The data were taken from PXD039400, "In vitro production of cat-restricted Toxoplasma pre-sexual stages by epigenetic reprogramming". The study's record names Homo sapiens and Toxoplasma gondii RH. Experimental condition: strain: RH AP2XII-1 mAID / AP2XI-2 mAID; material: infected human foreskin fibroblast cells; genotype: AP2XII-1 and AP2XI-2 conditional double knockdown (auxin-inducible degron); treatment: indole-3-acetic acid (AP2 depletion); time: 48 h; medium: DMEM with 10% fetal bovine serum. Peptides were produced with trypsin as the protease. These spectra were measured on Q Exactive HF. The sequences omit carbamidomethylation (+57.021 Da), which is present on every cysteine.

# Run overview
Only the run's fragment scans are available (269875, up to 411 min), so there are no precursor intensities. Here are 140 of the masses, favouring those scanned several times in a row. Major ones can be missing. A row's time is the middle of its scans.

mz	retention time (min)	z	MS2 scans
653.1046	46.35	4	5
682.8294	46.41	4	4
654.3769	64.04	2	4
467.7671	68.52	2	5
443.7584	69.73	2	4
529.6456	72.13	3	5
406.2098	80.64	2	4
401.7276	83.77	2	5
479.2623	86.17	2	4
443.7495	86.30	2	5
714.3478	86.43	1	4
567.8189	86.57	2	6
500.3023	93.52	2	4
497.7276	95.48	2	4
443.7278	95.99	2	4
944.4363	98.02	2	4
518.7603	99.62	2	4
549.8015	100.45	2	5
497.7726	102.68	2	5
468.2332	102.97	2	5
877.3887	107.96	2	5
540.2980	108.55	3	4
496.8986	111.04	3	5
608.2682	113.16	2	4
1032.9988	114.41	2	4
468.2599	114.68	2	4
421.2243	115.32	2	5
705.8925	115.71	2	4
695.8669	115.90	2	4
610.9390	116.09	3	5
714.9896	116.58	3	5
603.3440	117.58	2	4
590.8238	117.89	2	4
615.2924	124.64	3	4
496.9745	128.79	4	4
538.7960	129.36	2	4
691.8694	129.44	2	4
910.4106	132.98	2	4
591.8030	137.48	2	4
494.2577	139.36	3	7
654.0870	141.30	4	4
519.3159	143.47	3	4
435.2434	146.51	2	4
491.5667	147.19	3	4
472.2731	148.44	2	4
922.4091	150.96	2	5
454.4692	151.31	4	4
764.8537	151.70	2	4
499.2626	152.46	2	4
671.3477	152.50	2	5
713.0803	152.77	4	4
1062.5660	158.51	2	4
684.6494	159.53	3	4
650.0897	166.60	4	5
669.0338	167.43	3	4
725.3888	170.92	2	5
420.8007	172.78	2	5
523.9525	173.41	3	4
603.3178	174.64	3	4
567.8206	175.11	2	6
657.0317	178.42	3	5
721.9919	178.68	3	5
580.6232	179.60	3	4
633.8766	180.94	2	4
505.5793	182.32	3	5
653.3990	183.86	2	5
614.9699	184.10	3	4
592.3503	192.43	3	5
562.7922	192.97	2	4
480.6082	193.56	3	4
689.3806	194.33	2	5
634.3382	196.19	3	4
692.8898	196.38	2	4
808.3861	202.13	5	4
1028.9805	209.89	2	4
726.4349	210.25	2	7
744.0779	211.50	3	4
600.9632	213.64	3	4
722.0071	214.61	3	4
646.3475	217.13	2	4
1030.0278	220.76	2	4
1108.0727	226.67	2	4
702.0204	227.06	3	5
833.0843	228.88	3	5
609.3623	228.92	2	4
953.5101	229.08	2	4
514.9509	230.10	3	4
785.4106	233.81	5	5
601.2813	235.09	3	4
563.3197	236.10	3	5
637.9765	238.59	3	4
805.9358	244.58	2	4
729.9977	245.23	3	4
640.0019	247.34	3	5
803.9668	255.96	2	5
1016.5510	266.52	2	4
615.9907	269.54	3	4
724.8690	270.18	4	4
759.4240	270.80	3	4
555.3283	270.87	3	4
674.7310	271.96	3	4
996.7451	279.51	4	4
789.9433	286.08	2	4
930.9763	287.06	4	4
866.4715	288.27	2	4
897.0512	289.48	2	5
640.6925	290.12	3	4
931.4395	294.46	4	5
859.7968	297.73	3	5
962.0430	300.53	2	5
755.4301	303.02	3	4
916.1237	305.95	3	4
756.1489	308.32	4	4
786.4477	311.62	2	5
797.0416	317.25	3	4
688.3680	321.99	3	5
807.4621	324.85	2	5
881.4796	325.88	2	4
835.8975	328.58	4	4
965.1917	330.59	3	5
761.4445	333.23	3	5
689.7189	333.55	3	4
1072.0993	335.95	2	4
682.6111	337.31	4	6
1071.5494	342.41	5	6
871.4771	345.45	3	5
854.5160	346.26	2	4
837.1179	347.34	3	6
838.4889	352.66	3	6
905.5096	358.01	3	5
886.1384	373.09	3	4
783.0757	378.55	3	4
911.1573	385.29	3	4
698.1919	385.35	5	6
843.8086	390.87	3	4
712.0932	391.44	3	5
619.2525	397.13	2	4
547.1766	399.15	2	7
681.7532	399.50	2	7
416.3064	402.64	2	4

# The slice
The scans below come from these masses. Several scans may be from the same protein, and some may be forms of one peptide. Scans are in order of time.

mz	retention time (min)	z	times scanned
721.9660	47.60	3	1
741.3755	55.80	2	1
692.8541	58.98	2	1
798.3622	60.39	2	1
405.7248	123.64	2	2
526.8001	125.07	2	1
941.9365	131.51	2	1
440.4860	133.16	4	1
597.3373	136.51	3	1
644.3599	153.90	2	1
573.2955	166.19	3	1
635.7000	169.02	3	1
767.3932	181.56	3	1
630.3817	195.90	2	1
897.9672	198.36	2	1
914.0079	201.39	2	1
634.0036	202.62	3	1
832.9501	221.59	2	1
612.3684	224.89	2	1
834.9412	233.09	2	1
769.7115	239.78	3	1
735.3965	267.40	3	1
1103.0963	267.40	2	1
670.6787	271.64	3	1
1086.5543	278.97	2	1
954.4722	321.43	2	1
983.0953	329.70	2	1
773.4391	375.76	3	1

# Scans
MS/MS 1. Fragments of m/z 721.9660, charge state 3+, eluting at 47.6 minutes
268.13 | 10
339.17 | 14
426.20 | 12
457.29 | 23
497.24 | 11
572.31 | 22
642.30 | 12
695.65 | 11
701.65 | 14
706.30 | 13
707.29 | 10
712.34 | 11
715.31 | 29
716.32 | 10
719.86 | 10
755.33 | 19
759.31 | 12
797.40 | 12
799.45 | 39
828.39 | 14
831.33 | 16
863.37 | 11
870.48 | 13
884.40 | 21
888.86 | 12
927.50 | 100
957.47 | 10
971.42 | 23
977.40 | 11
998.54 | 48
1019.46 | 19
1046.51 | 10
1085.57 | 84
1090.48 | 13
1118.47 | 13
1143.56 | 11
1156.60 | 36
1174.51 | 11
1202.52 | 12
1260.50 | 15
Proposed peptides:
- CLNPQYQCESEEGEQHR (probable, 90%)
Protein: ThiF family domain-containing protein (BN1205_021430, B6KDT5, Toxoplasma gondii)
Labelled peaks: 755.33 -> y6+, 884.40 -> y7+, 971.42 -> y8+, 1260.50 -> y10+, 888.86 -> y14++, 831.33 -> y13-H2O++, 759.31 -> b6-NH3+

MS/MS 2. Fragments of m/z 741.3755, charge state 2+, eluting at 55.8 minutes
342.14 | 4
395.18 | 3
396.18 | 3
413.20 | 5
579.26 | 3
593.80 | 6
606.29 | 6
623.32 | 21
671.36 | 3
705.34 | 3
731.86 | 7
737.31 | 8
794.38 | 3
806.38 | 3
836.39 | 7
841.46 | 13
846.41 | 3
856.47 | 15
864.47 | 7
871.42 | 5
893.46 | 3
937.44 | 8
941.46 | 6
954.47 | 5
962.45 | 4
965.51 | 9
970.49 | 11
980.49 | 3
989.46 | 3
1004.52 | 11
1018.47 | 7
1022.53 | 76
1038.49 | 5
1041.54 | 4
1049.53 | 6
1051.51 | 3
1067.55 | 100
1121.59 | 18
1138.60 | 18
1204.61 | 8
Proposed peptides:
- SGNTVGTQIPYSTR selected as M+1 (probable, 90%)
Protein: Uncharacterized protein (BN1205_017230, A0A125YTL5, Toxoplasma gondii)
Labelled peaks: 623.32 -> y5+, 864.47 -> y7+, 965.51 -> y8+, 1022.53 -> y9+, 1121.59 -> y10+, 606.29 -> y5-NH3+, 1004.52 -> y9-H2O+, 342.14 -> b4-H2O+, 731.86 -> parent-H2O++

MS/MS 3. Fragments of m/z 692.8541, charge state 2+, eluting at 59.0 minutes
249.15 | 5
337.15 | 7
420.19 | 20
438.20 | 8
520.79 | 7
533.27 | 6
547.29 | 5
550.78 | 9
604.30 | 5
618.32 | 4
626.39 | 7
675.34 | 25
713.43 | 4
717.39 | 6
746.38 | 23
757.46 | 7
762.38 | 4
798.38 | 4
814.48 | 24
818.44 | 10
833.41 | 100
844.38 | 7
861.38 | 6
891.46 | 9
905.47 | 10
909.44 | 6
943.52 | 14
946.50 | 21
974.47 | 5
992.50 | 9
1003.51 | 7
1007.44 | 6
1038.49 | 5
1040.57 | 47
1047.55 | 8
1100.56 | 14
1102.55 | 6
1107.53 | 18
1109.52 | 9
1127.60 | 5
Proposed peptides:
- GEASPEGPTIISAR (probable, 90%)
Protein: GDP-L-fucose synthase (TGRH88_025840, A0A7J6K9L1, Toxoplasma gondii)
Labelled peaks: 757.46 -> y7+, 814.48 -> y8+, 943.52 -> y9+, 1040.57 -> y10+, 520.79 -> y10++, 1127.60 -> y11+

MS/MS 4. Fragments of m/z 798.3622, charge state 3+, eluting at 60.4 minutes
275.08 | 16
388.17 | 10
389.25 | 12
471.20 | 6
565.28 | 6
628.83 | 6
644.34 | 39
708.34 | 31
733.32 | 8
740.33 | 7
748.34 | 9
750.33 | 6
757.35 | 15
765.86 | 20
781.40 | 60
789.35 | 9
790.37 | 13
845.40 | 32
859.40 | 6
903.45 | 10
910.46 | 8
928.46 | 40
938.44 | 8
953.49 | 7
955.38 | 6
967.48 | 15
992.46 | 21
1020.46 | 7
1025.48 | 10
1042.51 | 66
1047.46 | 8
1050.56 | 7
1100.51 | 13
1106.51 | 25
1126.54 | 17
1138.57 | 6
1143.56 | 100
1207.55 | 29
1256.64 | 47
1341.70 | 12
Proposed peptides: unassigned
Seems to contain ions of: NCLTNFHGM[Oxidation]DLTR, charge 2, m/z 797.86; its peaks: 275.08 -> b2+, 388.17 -> b3+, 389.25 -> y3+, 708.34 -> y6+, 750.33 -> b6+, 845.40 -> y7+, 992.46 -> y8+, 1106.51 -> y9+, 1207.55 -> y10+

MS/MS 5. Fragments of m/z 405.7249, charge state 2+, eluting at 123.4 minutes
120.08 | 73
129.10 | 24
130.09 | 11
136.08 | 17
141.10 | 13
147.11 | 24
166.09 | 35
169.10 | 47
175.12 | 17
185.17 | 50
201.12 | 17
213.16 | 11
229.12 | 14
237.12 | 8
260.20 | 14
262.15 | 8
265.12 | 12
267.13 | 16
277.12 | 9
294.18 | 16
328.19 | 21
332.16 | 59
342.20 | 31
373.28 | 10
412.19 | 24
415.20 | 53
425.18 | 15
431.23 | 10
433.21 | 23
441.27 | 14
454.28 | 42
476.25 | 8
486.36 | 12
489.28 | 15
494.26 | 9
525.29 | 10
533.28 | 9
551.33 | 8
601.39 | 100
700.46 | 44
Proposed peptides: no reliable match

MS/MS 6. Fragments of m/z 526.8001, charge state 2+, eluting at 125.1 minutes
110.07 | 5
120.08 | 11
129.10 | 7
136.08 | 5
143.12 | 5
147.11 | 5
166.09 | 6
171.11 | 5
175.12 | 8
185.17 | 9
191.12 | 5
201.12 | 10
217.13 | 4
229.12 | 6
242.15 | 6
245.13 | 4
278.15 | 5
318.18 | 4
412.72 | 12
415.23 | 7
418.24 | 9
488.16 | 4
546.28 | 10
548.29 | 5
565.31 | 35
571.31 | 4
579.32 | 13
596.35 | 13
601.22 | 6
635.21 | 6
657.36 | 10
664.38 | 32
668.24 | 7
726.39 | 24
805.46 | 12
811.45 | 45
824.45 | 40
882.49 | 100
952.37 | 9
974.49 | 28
Proposed peptides:
- AVAFVFVGSR (secure, 99%)
Protein: GDP-L-fucose synthase (TGRH88_025840, A0A7J6K9L1, Toxoplasma gondii)
Labelled peaks: 175.12 -> y1+, 418.24 -> y4+, 565.31 -> y5+, 664.38 -> y6+, 811.45 -> y7+, 882.49 -> y8+, 171.11 -> b2+, 242.15 -> b3+, 548.29 -> y5-NH3+, 143.12 -> a2+, 318.18 -> int(VAF), 120.08 -> imm F

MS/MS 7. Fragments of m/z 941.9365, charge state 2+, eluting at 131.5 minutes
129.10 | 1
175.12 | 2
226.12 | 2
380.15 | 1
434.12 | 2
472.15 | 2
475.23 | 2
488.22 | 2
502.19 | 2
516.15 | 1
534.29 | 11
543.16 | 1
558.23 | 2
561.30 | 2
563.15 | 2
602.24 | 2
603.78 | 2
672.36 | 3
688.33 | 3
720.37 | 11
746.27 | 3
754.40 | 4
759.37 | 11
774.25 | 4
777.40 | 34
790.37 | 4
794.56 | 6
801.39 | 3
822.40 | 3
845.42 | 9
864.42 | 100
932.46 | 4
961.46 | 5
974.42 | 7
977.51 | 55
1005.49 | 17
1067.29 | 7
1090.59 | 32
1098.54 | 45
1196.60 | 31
Proposed peptides: none found

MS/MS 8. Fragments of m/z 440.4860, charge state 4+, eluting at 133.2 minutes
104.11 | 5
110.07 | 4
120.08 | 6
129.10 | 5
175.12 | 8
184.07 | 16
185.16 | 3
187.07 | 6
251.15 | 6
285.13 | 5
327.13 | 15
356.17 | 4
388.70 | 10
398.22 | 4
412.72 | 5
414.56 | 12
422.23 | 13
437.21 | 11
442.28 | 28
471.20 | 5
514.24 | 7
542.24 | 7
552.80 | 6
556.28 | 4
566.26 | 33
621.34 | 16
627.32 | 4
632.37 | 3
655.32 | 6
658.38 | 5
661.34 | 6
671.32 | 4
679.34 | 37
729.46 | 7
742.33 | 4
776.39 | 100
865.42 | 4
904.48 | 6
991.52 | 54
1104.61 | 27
Proposed peptides:
- IADAFHLSKPLEFDR (secure, 99%)
Protein: GDP-L-fucose synthase (TGRH88_025840, A0A7J6K9L1, Toxoplasma gondii)
Labelled peaks: 175.12 -> y1+, 437.21 -> y3+, 566.26 -> y4+, 679.34 -> y5+, 776.39 -> y6+, 388.70 -> y6++, 904.48 -> y7+, 991.52 -> y8+, 1104.61 -> y9+, 552.80 -> y9++, 621.34 -> y10++, 414.56 -> y10+++, 655.32 -> b6+, 627.32 -> a6+, 187.07 -> int(AD), 251.15 -> int(HL), 285.13 -> int(FH), 356.17 -> int(AFH), 398.22 -> int(FHL), 471.20 -> int(DAFH), 110.07 -> imm H, 120.08 -> imm F

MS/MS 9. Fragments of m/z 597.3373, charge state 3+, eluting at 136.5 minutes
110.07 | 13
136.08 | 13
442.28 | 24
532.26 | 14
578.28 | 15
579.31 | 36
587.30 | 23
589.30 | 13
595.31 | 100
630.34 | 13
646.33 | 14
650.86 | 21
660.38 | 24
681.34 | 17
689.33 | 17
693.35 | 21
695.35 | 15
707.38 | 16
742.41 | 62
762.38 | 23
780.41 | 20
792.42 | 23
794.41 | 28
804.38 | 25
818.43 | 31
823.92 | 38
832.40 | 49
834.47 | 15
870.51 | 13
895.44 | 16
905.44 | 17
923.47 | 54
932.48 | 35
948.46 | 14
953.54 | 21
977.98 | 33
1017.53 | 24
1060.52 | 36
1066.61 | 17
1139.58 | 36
Proposed peptides:
- VYNIAVIM[Oxidation]KPEEVLR (probable, 90%)
Protein: Uncharacterized protein (BN1205_008770, B9PVQ3, Toxoplasma gondii)
Labelled peaks: 742.41 -> y6+, 870.51 -> y7+, 1017.53 -> y8+, 650.86 -> y11++, 660.38 -> b6+, 953.54 -> y8-CH4SO+, 693.35 -> b12-H2O++, 136.08 -> imm Y

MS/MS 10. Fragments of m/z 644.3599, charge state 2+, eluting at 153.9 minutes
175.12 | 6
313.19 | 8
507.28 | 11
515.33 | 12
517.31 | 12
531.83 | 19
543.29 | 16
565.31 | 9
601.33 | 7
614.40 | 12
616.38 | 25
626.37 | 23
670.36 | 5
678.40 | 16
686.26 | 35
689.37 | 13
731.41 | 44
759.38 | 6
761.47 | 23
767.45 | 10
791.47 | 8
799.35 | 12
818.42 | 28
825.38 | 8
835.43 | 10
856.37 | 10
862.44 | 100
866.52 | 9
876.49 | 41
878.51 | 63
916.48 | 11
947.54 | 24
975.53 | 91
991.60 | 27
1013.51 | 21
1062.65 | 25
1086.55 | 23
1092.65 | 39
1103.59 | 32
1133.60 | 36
Proposed peptides:
- ALQLMDVTLQR (secure, 99%)
Protein: Uncharacterized protein (BN1205_008770, B9PVQ3, Toxoplasma gondii)
Labelled peaks: 175.12 -> y1+, 517.31 -> y4+, 616.38 -> y5+, 731.41 -> y6+, 862.44 -> y7+, 975.53 -> y8+, 1103.59 -> y9+, 313.19 -> b3+, 543.29 -> y9-H2O++
Likely co-fragmented peptide: HSM[Oxidation]GQEIGEADFVNIIR, charge 3, m/z 644.65; its peaks: 515.33 -> y4+, 614.40 -> y5+, 686.26 -> b6+, 856.37 -> b8+, 876.49 -> y7+, 1133.60 -> y10+

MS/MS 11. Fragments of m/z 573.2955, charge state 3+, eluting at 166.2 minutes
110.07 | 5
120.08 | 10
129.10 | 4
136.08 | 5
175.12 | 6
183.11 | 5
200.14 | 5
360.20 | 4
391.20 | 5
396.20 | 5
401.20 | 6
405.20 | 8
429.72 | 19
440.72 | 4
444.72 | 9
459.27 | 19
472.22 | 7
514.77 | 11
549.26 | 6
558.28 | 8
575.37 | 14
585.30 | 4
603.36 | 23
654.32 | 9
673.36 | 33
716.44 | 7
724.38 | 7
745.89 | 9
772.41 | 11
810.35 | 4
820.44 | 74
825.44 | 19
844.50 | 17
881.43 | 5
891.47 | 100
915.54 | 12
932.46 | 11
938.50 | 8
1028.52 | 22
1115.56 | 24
Proposed peptides:
- QVFDISHAFVDVQGR (secure, 99%)
Protein: Uncharacterized protein (BN1205_017230, A0A125YTL5, Toxoplasma gondii)
Labelled peaks: 175.12 -> y1+, 360.20 -> y3+, 459.27 -> y4+, 673.36 -> y6+, 820.44 -> y7+, 891.47 -> y8+, 1028.52 -> y9+, 514.77 -> y9++, 1115.56 -> y10+, 558.28 -> y10++, 745.89 -> y13++, 472.22 -> b4-H2O+, 585.30 -> b5-H2O+, 405.20 -> b7-H2O++, 881.43 -> b8-NH3+, 440.72 -> b8-H2O++, 200.14 -> a2+, 110.07 -> imm H, 120.08 -> imm F

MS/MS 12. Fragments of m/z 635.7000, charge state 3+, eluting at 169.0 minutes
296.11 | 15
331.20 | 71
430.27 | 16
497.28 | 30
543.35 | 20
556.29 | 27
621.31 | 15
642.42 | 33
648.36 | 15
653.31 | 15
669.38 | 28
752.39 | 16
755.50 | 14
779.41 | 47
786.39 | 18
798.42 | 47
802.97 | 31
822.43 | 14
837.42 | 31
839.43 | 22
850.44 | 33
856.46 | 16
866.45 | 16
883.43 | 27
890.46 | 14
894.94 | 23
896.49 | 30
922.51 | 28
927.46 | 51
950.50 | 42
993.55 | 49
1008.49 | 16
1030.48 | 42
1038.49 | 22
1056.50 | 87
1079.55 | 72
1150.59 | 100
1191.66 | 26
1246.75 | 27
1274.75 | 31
Proposed peptides:
- ATQPRPEGLEALVLVPSK (secure, 99%)
Protein: RNA helicase (TGVEG_259220, A0A125YUQ5, Toxoplasma gondii)
Labelled peaks: 331.20 -> y3+, 430.27 -> y4+, 543.35 -> y5+, 642.42 -> y6+, 755.50 -> y7+, 802.97 -> y15++, 837.42 -> b8+, 950.50 -> b9+, 1079.55 -> b10+, 1150.59 -> b11+, 922.51 -> a9+

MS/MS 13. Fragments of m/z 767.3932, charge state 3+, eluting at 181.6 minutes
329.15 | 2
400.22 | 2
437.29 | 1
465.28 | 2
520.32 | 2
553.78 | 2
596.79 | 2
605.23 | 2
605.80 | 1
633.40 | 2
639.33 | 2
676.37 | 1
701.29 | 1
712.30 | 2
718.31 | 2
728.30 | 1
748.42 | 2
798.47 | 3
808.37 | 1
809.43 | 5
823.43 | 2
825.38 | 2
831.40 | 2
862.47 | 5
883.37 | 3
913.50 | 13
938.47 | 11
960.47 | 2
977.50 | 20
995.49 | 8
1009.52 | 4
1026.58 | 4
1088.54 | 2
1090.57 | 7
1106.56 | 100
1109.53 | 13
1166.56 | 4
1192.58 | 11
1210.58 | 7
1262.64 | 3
Proposed peptides: unknown
Seems to contain ions of: AEAGVPAEFSIWTR, charge 2, m/z 767.39; its peaks: 329.15 -> b4+, 809.43 -> y6+, 938.47 -> y7+, 1009.52 -> y8+, 1106.56 -> y9+

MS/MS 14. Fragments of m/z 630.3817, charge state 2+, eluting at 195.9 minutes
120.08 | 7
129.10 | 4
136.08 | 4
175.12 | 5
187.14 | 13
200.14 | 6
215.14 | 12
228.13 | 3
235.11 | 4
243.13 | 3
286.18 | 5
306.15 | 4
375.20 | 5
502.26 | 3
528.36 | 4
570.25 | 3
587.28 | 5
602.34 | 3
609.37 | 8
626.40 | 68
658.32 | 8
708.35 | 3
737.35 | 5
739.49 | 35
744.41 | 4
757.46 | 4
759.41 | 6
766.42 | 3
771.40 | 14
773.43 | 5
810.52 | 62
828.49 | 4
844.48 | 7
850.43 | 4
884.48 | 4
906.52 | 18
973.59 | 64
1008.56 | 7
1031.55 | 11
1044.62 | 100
Proposed peptides:
- TLAYALPLLQR selected as M+1 (secure, 99%)
Protein: RNA helicase (TGVEG_259220, A0A125YUQ5, Toxoplasma gondii)
Labelled peaks: 175.12 -> y1+, 626.40 -> y5+, 739.49 -> y6+, 810.52 -> y7+, 973.59 -> y8+, 1044.62 -> y9+, 215.14 -> b2+, 286.18 -> b3+, 609.37 -> y5-NH3+, 502.26 -> b5-H2O+, 187.14 -> a2+, 235.11 -> int(AY), 306.15 -> int(AYA), 136.08 -> imm Y

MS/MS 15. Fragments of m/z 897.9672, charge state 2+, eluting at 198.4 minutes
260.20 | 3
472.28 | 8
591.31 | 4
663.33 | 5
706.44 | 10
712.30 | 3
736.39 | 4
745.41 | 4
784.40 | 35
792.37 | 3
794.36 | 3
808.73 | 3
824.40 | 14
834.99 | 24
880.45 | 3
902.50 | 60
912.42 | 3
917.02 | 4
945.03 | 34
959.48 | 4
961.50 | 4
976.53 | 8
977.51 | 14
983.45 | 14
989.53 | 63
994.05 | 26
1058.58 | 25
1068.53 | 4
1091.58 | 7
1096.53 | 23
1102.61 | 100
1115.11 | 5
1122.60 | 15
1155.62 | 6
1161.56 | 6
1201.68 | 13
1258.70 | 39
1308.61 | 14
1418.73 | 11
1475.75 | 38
Proposed peptides:
- FGIGCGVLSPTLSIESR selected as M+2 (secure, 99%)
Protein: RNA helicase (TGVEG_259220, A0A125YUQ5, Toxoplasma gondii)
Labelled peaks: 591.31 -> y5+, 902.50 -> y8+, 989.53 -> y9+, 1102.61 -> y10+, 1201.68 -> y11+, 1258.70 -> y12+, 1418.73 -> y13+, 1475.75 -> y14+

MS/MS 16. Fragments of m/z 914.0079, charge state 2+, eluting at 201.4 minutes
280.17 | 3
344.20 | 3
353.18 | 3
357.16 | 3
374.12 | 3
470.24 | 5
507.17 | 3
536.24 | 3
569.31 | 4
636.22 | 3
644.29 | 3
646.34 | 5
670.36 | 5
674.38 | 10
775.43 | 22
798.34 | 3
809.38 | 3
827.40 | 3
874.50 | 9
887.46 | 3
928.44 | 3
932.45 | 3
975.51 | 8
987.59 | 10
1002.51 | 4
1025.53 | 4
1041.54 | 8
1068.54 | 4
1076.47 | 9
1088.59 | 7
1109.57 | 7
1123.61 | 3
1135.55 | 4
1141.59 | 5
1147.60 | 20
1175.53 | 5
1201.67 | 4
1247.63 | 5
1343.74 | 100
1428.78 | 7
Proposed peptides:
- VSPSLPVCLVTGGSGLVGK (probable, 90%)
Protein: GDP-L-fucose synthase (TGRH88_025840, A0A7J6K9L1, Toxoplasma gondii)
Labelled peaks: 674.38 -> y8+, 775.43 -> y9+, 874.50 -> y10+, 987.59 -> y11+, 1147.60 -> y12+, 1343.74 -> y14+, 353.18 -> b4-H2O+, 357.16 -> int(PVC), 470.24 -> int(LPVC), 569.31 -> int(PVCLV), 670.36 -> int(PVCLVT)

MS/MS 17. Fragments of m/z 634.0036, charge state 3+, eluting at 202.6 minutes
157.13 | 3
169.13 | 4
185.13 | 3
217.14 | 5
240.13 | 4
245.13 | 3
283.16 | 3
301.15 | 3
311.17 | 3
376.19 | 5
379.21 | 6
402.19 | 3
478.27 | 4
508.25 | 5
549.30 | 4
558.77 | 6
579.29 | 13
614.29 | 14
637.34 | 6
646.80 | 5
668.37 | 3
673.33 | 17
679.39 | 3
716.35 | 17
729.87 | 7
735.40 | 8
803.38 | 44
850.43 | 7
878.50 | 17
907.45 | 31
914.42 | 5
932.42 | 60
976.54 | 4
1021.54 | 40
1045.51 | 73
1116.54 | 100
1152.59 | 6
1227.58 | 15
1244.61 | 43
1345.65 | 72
Proposed peptides:
- LAGSLLTQALESHAEGFR (secure, 99%)
Protein: Mannosyl-oligosaccharide glucosidase (MOGS, Q13724, Homo sapiens)
Labelled peaks: 379.21 -> y3+, 508.25 -> y4+, 579.29 -> y5+, 716.35 -> y6+, 803.38 -> y7+, 402.19 -> y7++, 932.42 -> y8+, 1045.51 -> y9+, 1116.54 -> y10+, 558.77 -> y10++, 1244.61 -> y11+, 1345.65 -> y12+, 673.33 -> y12++, 729.87 -> y13++, 185.13 -> b2+, 914.42 -> y8-H2O+, 1227.58 -> y11-NH3+, 614.29 -> y11-NH3++, 311.17 -> b4-H2O+, 157.13 -> a2+, 301.15 -> int(TQA)

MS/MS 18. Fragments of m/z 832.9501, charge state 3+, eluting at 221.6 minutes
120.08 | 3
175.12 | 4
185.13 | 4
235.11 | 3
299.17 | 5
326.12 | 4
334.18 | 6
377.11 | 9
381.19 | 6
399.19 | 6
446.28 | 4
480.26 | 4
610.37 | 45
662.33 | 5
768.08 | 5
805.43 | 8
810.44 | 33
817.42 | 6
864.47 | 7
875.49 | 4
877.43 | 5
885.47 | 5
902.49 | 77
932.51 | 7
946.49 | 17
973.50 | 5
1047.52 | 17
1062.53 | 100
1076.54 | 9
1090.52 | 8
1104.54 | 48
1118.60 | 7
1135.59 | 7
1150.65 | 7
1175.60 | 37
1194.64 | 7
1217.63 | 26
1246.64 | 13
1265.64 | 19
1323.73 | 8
Proposed peptides: unidentified

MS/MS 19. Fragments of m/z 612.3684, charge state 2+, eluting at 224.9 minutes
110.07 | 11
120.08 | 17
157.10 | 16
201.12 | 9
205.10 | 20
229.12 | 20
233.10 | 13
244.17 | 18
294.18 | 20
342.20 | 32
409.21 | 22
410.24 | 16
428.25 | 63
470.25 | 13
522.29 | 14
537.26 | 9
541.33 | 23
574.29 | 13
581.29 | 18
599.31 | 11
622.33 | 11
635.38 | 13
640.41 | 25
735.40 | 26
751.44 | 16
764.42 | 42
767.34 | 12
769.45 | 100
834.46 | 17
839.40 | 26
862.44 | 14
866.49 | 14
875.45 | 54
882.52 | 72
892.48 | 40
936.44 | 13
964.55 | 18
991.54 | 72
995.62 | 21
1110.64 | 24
Proposed peptides:
- LDLLEVLPSPK (secure, 99%)
Protein: GPI transamidase subunit PIG-U protein (BN1205_028320, A0A125YKP3, Toxoplasma gondii)
Labelled peaks: 244.17 -> y2+, 428.25 -> y4+, 541.33 -> y5+, 640.41 -> y6+, 769.45 -> y7+, 882.52 -> y8+, 995.62 -> y9+, 1110.64 -> y10+, 229.12 -> b2+, 342.20 -> b3+, 410.24 -> y4-H2O+, 751.44 -> y7-H2O+, 201.12 -> a2+

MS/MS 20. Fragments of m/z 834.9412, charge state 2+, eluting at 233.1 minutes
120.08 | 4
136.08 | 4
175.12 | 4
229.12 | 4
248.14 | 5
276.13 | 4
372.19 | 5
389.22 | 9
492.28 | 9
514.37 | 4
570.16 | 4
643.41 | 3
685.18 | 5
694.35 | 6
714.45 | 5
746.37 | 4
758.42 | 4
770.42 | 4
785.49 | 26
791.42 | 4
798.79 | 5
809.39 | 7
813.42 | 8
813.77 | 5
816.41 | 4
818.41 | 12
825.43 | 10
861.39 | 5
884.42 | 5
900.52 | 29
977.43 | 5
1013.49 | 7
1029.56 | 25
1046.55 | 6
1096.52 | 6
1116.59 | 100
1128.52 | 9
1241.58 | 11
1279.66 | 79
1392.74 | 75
Proposed peptides:
- QFLYSEDAAEILLR selected as M+1 (secure, 99%)
Protein: GDP-L-fucose synthase (TGRH88_025840, A0A7J6K9L1, Toxoplasma gondii)
Labelled peaks: 175.12 -> y1+, 514.37 -> y4+, 643.41 -> y5+, 714.45 -> y6+, 785.49 -> y7+, 900.52 -> y8+, 1029.56 -> y9+, 1116.59 -> y10+, 1279.66 -> y11+, 1392.74 -> y12+, 770.42 -> y13++, 276.13 -> b2+, 389.22 -> b3+, 372.19 -> b3-NH3+, 248.14 -> a2+, 825.43 -> parent-H2O++, 120.08 -> imm F, 136.08 -> imm Y

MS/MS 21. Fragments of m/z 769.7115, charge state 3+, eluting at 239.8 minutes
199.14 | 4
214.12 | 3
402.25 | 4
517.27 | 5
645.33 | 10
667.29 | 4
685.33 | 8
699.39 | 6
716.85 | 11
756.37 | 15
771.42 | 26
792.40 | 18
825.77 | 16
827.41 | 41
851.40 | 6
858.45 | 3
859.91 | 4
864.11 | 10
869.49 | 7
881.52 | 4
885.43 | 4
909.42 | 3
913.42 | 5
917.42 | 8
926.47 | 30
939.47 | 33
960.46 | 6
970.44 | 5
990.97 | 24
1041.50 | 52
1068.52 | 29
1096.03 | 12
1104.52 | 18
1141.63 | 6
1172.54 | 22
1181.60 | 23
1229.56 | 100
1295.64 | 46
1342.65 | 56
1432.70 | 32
Proposed peptides:
- VGGLFDNTAHNLEFFQDNLR (secure, 99%)
Protein: GDP-L-fucose synthase (TGRH88_025840, A0A7J6K9L1, Toxoplasma gondii)
Labelled peaks: 402.25 -> y3+, 517.27 -> y4+, 645.33 -> y5+, 792.40 -> y6+, 939.47 -> y7+, 1068.52 -> y8+, 1181.60 -> y9+, 1295.64 -> y10+, 1432.70 -> y11+, 716.85 -> y11++, 859.91 -> y14++, 917.42 -> y15++, 990.97 -> y16++, 1104.52 -> y19++, 214.12 -> b3+, 851.40 -> y14-NH3++, 1096.03 -> y19-NH3++, 685.33 -> b7-H2O+

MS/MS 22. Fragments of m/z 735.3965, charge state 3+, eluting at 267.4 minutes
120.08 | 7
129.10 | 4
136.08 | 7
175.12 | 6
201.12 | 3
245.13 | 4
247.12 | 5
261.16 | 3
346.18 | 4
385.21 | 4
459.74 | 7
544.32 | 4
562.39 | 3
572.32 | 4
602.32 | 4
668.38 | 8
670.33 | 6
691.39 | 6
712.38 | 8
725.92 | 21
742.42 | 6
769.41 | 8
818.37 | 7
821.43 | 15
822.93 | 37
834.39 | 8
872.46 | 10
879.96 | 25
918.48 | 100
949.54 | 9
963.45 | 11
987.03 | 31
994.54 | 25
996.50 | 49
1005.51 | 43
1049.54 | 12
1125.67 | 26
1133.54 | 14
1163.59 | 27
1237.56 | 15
Proposed peptides:
- VSPFLPSSLLSASPSNAFQVR (probable, 90%)
Protein: Uncharacterized protein (BN1205_017230, A0A125YTL5, Toxoplasma gondii)
Labelled peaks: 175.12 -> y1+, 821.43 -> y7+, 918.48 -> y8+, 459.74 -> y8++, 1005.51 -> y9+, 1163.59 -> y11+, 544.32 -> b5+, 385.21 -> int(LPSS), 120.08 -> imm F

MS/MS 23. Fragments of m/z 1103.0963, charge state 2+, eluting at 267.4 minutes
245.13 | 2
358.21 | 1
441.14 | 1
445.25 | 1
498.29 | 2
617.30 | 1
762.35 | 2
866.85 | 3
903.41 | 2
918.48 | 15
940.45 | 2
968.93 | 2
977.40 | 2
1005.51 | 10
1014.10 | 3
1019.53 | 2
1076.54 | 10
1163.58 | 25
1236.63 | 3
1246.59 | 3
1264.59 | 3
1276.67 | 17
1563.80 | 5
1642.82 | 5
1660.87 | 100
Proposed peptides:
- VSPFLPSSLLSASPSNAFQVR selected as M+1 (probable, 90%)
Protein: Uncharacterized protein (BN1205_017230, A0A125YTL5, Toxoplasma gondii)
Labelled peaks: 918.48 -> y8+, 1005.51 -> y9+, 1076.54 -> y10+, 1163.58 -> y11+, 1276.67 -> y12+, 1660.87 -> y16+, 245.13 -> int(PF), 358.21 -> int(PFL), 445.25 -> int(SPFL), 498.29 -> int(PSSLL)

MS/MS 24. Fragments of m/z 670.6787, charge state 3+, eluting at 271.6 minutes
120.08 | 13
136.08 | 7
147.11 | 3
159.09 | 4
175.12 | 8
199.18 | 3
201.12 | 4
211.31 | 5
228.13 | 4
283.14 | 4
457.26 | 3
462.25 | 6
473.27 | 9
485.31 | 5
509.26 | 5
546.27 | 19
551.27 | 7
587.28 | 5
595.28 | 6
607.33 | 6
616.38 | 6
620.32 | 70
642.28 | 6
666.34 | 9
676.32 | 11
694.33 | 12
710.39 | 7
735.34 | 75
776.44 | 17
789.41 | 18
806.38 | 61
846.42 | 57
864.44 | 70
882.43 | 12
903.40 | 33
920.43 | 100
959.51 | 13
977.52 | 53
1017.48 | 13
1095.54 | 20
Proposed peptides:
- EALGHWLGLLNADGW[Dioxidation]IGR (outside chance, 35%)
- another sequence or form (favoured, 65%)
Protein: Mannosyl-oligosaccharide glucosidase (MOGS, Q13724, Homo sapiens), if the peptide is right
Labelled peaks: 175.12 -> y1+, 620.32 -> y5+, 735.34 -> y6+, 806.38 -> y7+, 920.43 -> y8+, 694.33 -> b6+, 864.44 -> b8+, 977.52 -> b9+, 546.27 -> y4-NH3+, 903.40 -> y8-NH3+, 676.32 -> b6-H2O+, 789.41 -> b7-H2O+, 846.42 -> b8-H2O+, 959.51 -> b9-H2O+, 666.34 -> a6+, 228.13 -> int(LN)

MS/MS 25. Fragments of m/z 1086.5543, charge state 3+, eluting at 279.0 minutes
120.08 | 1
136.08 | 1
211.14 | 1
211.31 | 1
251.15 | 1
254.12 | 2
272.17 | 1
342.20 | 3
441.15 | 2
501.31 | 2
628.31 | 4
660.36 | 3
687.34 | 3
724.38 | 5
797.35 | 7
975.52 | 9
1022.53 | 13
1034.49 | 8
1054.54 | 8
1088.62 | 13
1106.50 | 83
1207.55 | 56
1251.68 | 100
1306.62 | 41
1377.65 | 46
Proposed peptides:
- HIPTAINDLLYPSCIAVAVTPNVGEGACFR selected as M+2 (probable, 90%)
Protein: Uncharacterized protein (BN1205_008770, B9PVQ3, Toxoplasma gondii)
Labelled peaks: 1106.50 -> y10+, 1207.55 -> y11+, 1306.62 -> y12+, 1377.65 -> y13+, 251.15 -> b2+, 975.52 -> b9+, 1088.62 -> b10+, 1251.68 -> b11+, 211.14 -> int(IP), 342.20 -> int(DLL), 120.08 -> imm F, 136.08 -> imm Y

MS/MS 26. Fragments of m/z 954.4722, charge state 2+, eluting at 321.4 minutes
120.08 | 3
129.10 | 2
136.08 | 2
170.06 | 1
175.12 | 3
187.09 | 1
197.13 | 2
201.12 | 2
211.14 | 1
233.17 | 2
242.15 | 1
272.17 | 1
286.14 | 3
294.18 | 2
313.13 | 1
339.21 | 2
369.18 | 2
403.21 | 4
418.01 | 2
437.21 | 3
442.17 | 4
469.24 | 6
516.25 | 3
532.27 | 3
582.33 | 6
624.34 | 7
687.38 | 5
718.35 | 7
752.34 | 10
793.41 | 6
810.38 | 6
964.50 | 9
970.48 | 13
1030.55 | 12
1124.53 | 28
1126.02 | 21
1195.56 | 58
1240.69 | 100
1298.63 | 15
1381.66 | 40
Proposed peptides:
- GLDLQSVACVLSFDMPR (secure, 99%)
Protein: RNA helicase (TGVEG_259220, A0A125YUQ5, Toxoplasma gondii)
Labelled peaks: 175.12 -> y1+, 272.17 -> y2+, 403.21 -> y3+, 752.34 -> y6+, 964.50 -> y8+, 1124.53 -> y9+, 1195.56 -> y10+, 1381.66 -> y12+, 286.14 -> b3+, 120.08 -> imm F

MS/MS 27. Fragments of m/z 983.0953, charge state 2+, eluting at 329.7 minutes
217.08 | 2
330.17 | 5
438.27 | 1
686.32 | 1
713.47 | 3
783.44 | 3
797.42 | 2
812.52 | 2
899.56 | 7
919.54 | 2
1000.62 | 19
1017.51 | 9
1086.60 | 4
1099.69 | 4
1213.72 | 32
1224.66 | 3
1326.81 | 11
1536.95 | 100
Proposed peptides:
- SEIVPLINVTSVGLLGVVR (secure, 99%)
Protein: ThiF family domain-containing protein (BN1205_021430, B6KDT5, Toxoplasma gondii)
Labelled peaks: 713.47 -> y7+, 812.52 -> y8+, 899.56 -> y9+, 1000.62 -> y10+, 1099.69 -> y11+, 1213.72 -> y12+, 1326.81 -> y13+, 1536.95 -> y15+, 217.08 -> b2+, 330.17 -> b3+, 438.27 -> int(PLIN)

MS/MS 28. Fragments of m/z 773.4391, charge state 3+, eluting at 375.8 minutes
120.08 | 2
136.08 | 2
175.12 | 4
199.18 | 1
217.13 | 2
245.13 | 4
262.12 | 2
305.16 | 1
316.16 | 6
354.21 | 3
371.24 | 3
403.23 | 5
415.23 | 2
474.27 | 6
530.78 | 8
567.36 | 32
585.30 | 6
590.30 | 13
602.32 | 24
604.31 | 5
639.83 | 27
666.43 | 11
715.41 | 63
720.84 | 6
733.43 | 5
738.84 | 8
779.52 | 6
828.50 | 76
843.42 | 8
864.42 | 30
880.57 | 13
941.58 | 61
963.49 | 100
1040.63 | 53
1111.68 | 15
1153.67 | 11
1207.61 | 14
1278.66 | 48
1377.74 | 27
Proposed peptides:
- LDDLAHAQVPFAVILIQALDR (secure, 99%)
Protein: ThiF family domain-containing protein (BN1205_021430, B6KDT5, Toxoplasma gondii)
Labelled peaks: 175.12 -> y1+, 403.23 -> y3+, 474.27 -> y4+, 602.32 -> y5+, 715.41 -> y6+, 828.50 -> y7+, 941.58 -> y8+, 1111.68 -> y10+, 864.42 -> b8+, 963.49 -> b9+, 530.78 -> b10++, 1207.61 -> b11+, 604.31 -> b11++, 1278.66 -> b12+, 639.83 -> b12++, 585.30 -> y5-NH3+, 217.13 -> int(PF-CO), 245.13 -> int(PF), 316.16 -> int(PFA), 415.23 -> int(VPFA), 120.08 -> imm F
Likely co-fragmented peptide: FNIDILCQYICTLVPVPVR, charge 3, m/z 774.08; its peaks: 262.12 -> b2+, 371.24 -> y3+, 567.36 -> y5+, 666.43 -> y6+, 779.52 -> y7+, 880.57 -> y8+

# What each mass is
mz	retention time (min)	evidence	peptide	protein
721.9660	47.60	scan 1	CLNPQYQCESEEGEQHR	ThiF family domain-containing protein (B6KDT5)
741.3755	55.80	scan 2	SGNTVGTQIPYSTR selected as M+1	Uncharacterized protein (A0A125YTL5)
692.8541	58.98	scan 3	GEASPEGPTIISAR	GDP-L-fucose synthase (A0A7J6K9L1)
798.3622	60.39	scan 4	unlabelled	-
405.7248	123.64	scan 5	unlabelled	-
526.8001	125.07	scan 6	AVAFVFVGSR	GDP-L-fucose synthase (A0A7J6K9L1)
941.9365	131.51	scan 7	unlabelled	-
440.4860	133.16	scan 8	IADAFHLSKPLEFDR	GDP-L-fucose synthase (A0A7J6K9L1)
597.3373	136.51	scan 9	VYNIAVIM[Oxidation]KPEEVLR	Uncharacterized protein (B9PVQ3)
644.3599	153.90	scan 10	ALQLMDVTLQR	Uncharacterized protein (B9PVQ3)
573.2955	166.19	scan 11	QVFDISHAFVDVQGR	Uncharacterized protein (A0A125YTL5)
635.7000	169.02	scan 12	ATQPRPEGLEALVLVPSK	RNA helicase (A0A125YUQ5)
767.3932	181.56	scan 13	unlabelled	-
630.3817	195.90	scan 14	TLAYALPLLQR selected as M+1	RNA helicase (A0A125YUQ5)
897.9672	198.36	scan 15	FGIGCGVLSPTLSIESR selected as M+2	RNA helicase (A0A125YUQ5)
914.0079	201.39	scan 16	VSPSLPVCLVTGGSGLVGK	GDP-L-fucose synthase (A0A7J6K9L1)
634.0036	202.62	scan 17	LAGSLLTQALESHAEGFR	MOGS
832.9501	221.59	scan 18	unlabelled	-
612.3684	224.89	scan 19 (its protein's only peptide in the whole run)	LDLLEVLPSPK	GPI transamidase subunit PIG-U protein (A0A125YKP3) (rests on one peptide)
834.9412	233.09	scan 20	QFLYSEDAAEILLR selected as M+1	GDP-L-fucose synthase (A0A7J6K9L1)
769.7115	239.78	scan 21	VGGLFDNTAHNLEFFQDNLR	GDP-L-fucose synthase (A0A7J6K9L1)
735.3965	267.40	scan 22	VSPFLPSSLLSASPSNAFQVR	Uncharacterized protein (A0A125YTL5)
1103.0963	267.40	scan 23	VSPFLPSSLLSASPSNAFQVR selected as M+1	Uncharacterized protein (A0A125YTL5)
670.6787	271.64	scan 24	EALGHWLGLLNADGW[Dioxidation]IGR (only a guess)	MOGS, if the peptide is right
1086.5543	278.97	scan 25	HIPTAINDLLYPSCIAVAVTPNVGEGACFR selected as M+2	Uncharacterized protein (B9PVQ3)
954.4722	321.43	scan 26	GLDLQSVACVLSFDMPR	RNA helicase (A0A125YUQ5)
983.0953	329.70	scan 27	SEIVPLINVTSVGLLGVVR	ThiF family domain-containing protein (B6KDT5)
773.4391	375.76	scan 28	LDDLAHAQVPFAVILIQALDR	ThiF family domain-containing protein (B6KDT5)

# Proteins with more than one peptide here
- Scans 1, 27 and 28: 3 peptides of ThiF family domain-containing protein (BN1205_021430, B6KDT5, Toxoplasma gondii). These scans cover residues 271-289, 331-351 and 664-680 of its 779 residues.
- Scans 2, 11, 22 and 23: 3 peptides of Uncharacterized protein (BN1205_017230, A0A125YTL5, Toxoplasma gondii). These scans cover residues 53-73, 128-141 and 344-358 of its 556 residues.
- Scans 3, 6, 8, 16, 20 and 21: 6 peptides of GDP-L-fucose synthase (TGRH88_025840, A0A7J6K9L1, Toxoplasma gondii). These scans cover residues 79-97, 136-159, 188-207, 334-347 and 382-396 of its 445 residues.
- Scans 9, 10 and 25: 3 peptides of Uncharacterized protein (BN1205_008770, B9PVQ3, Toxoplasma gondii). These scans cover residues 15-25, 46-75 and 88-102 of its 107 residues.
- Scans 12, 14, 15 and 26: 4 peptides of RNA helicase (TGVEG_259220, A0A125YUQ5, Toxoplasma gondii). These scans cover residues 303-313, 323-340, 536-552 and 668-684 of its 950 residues.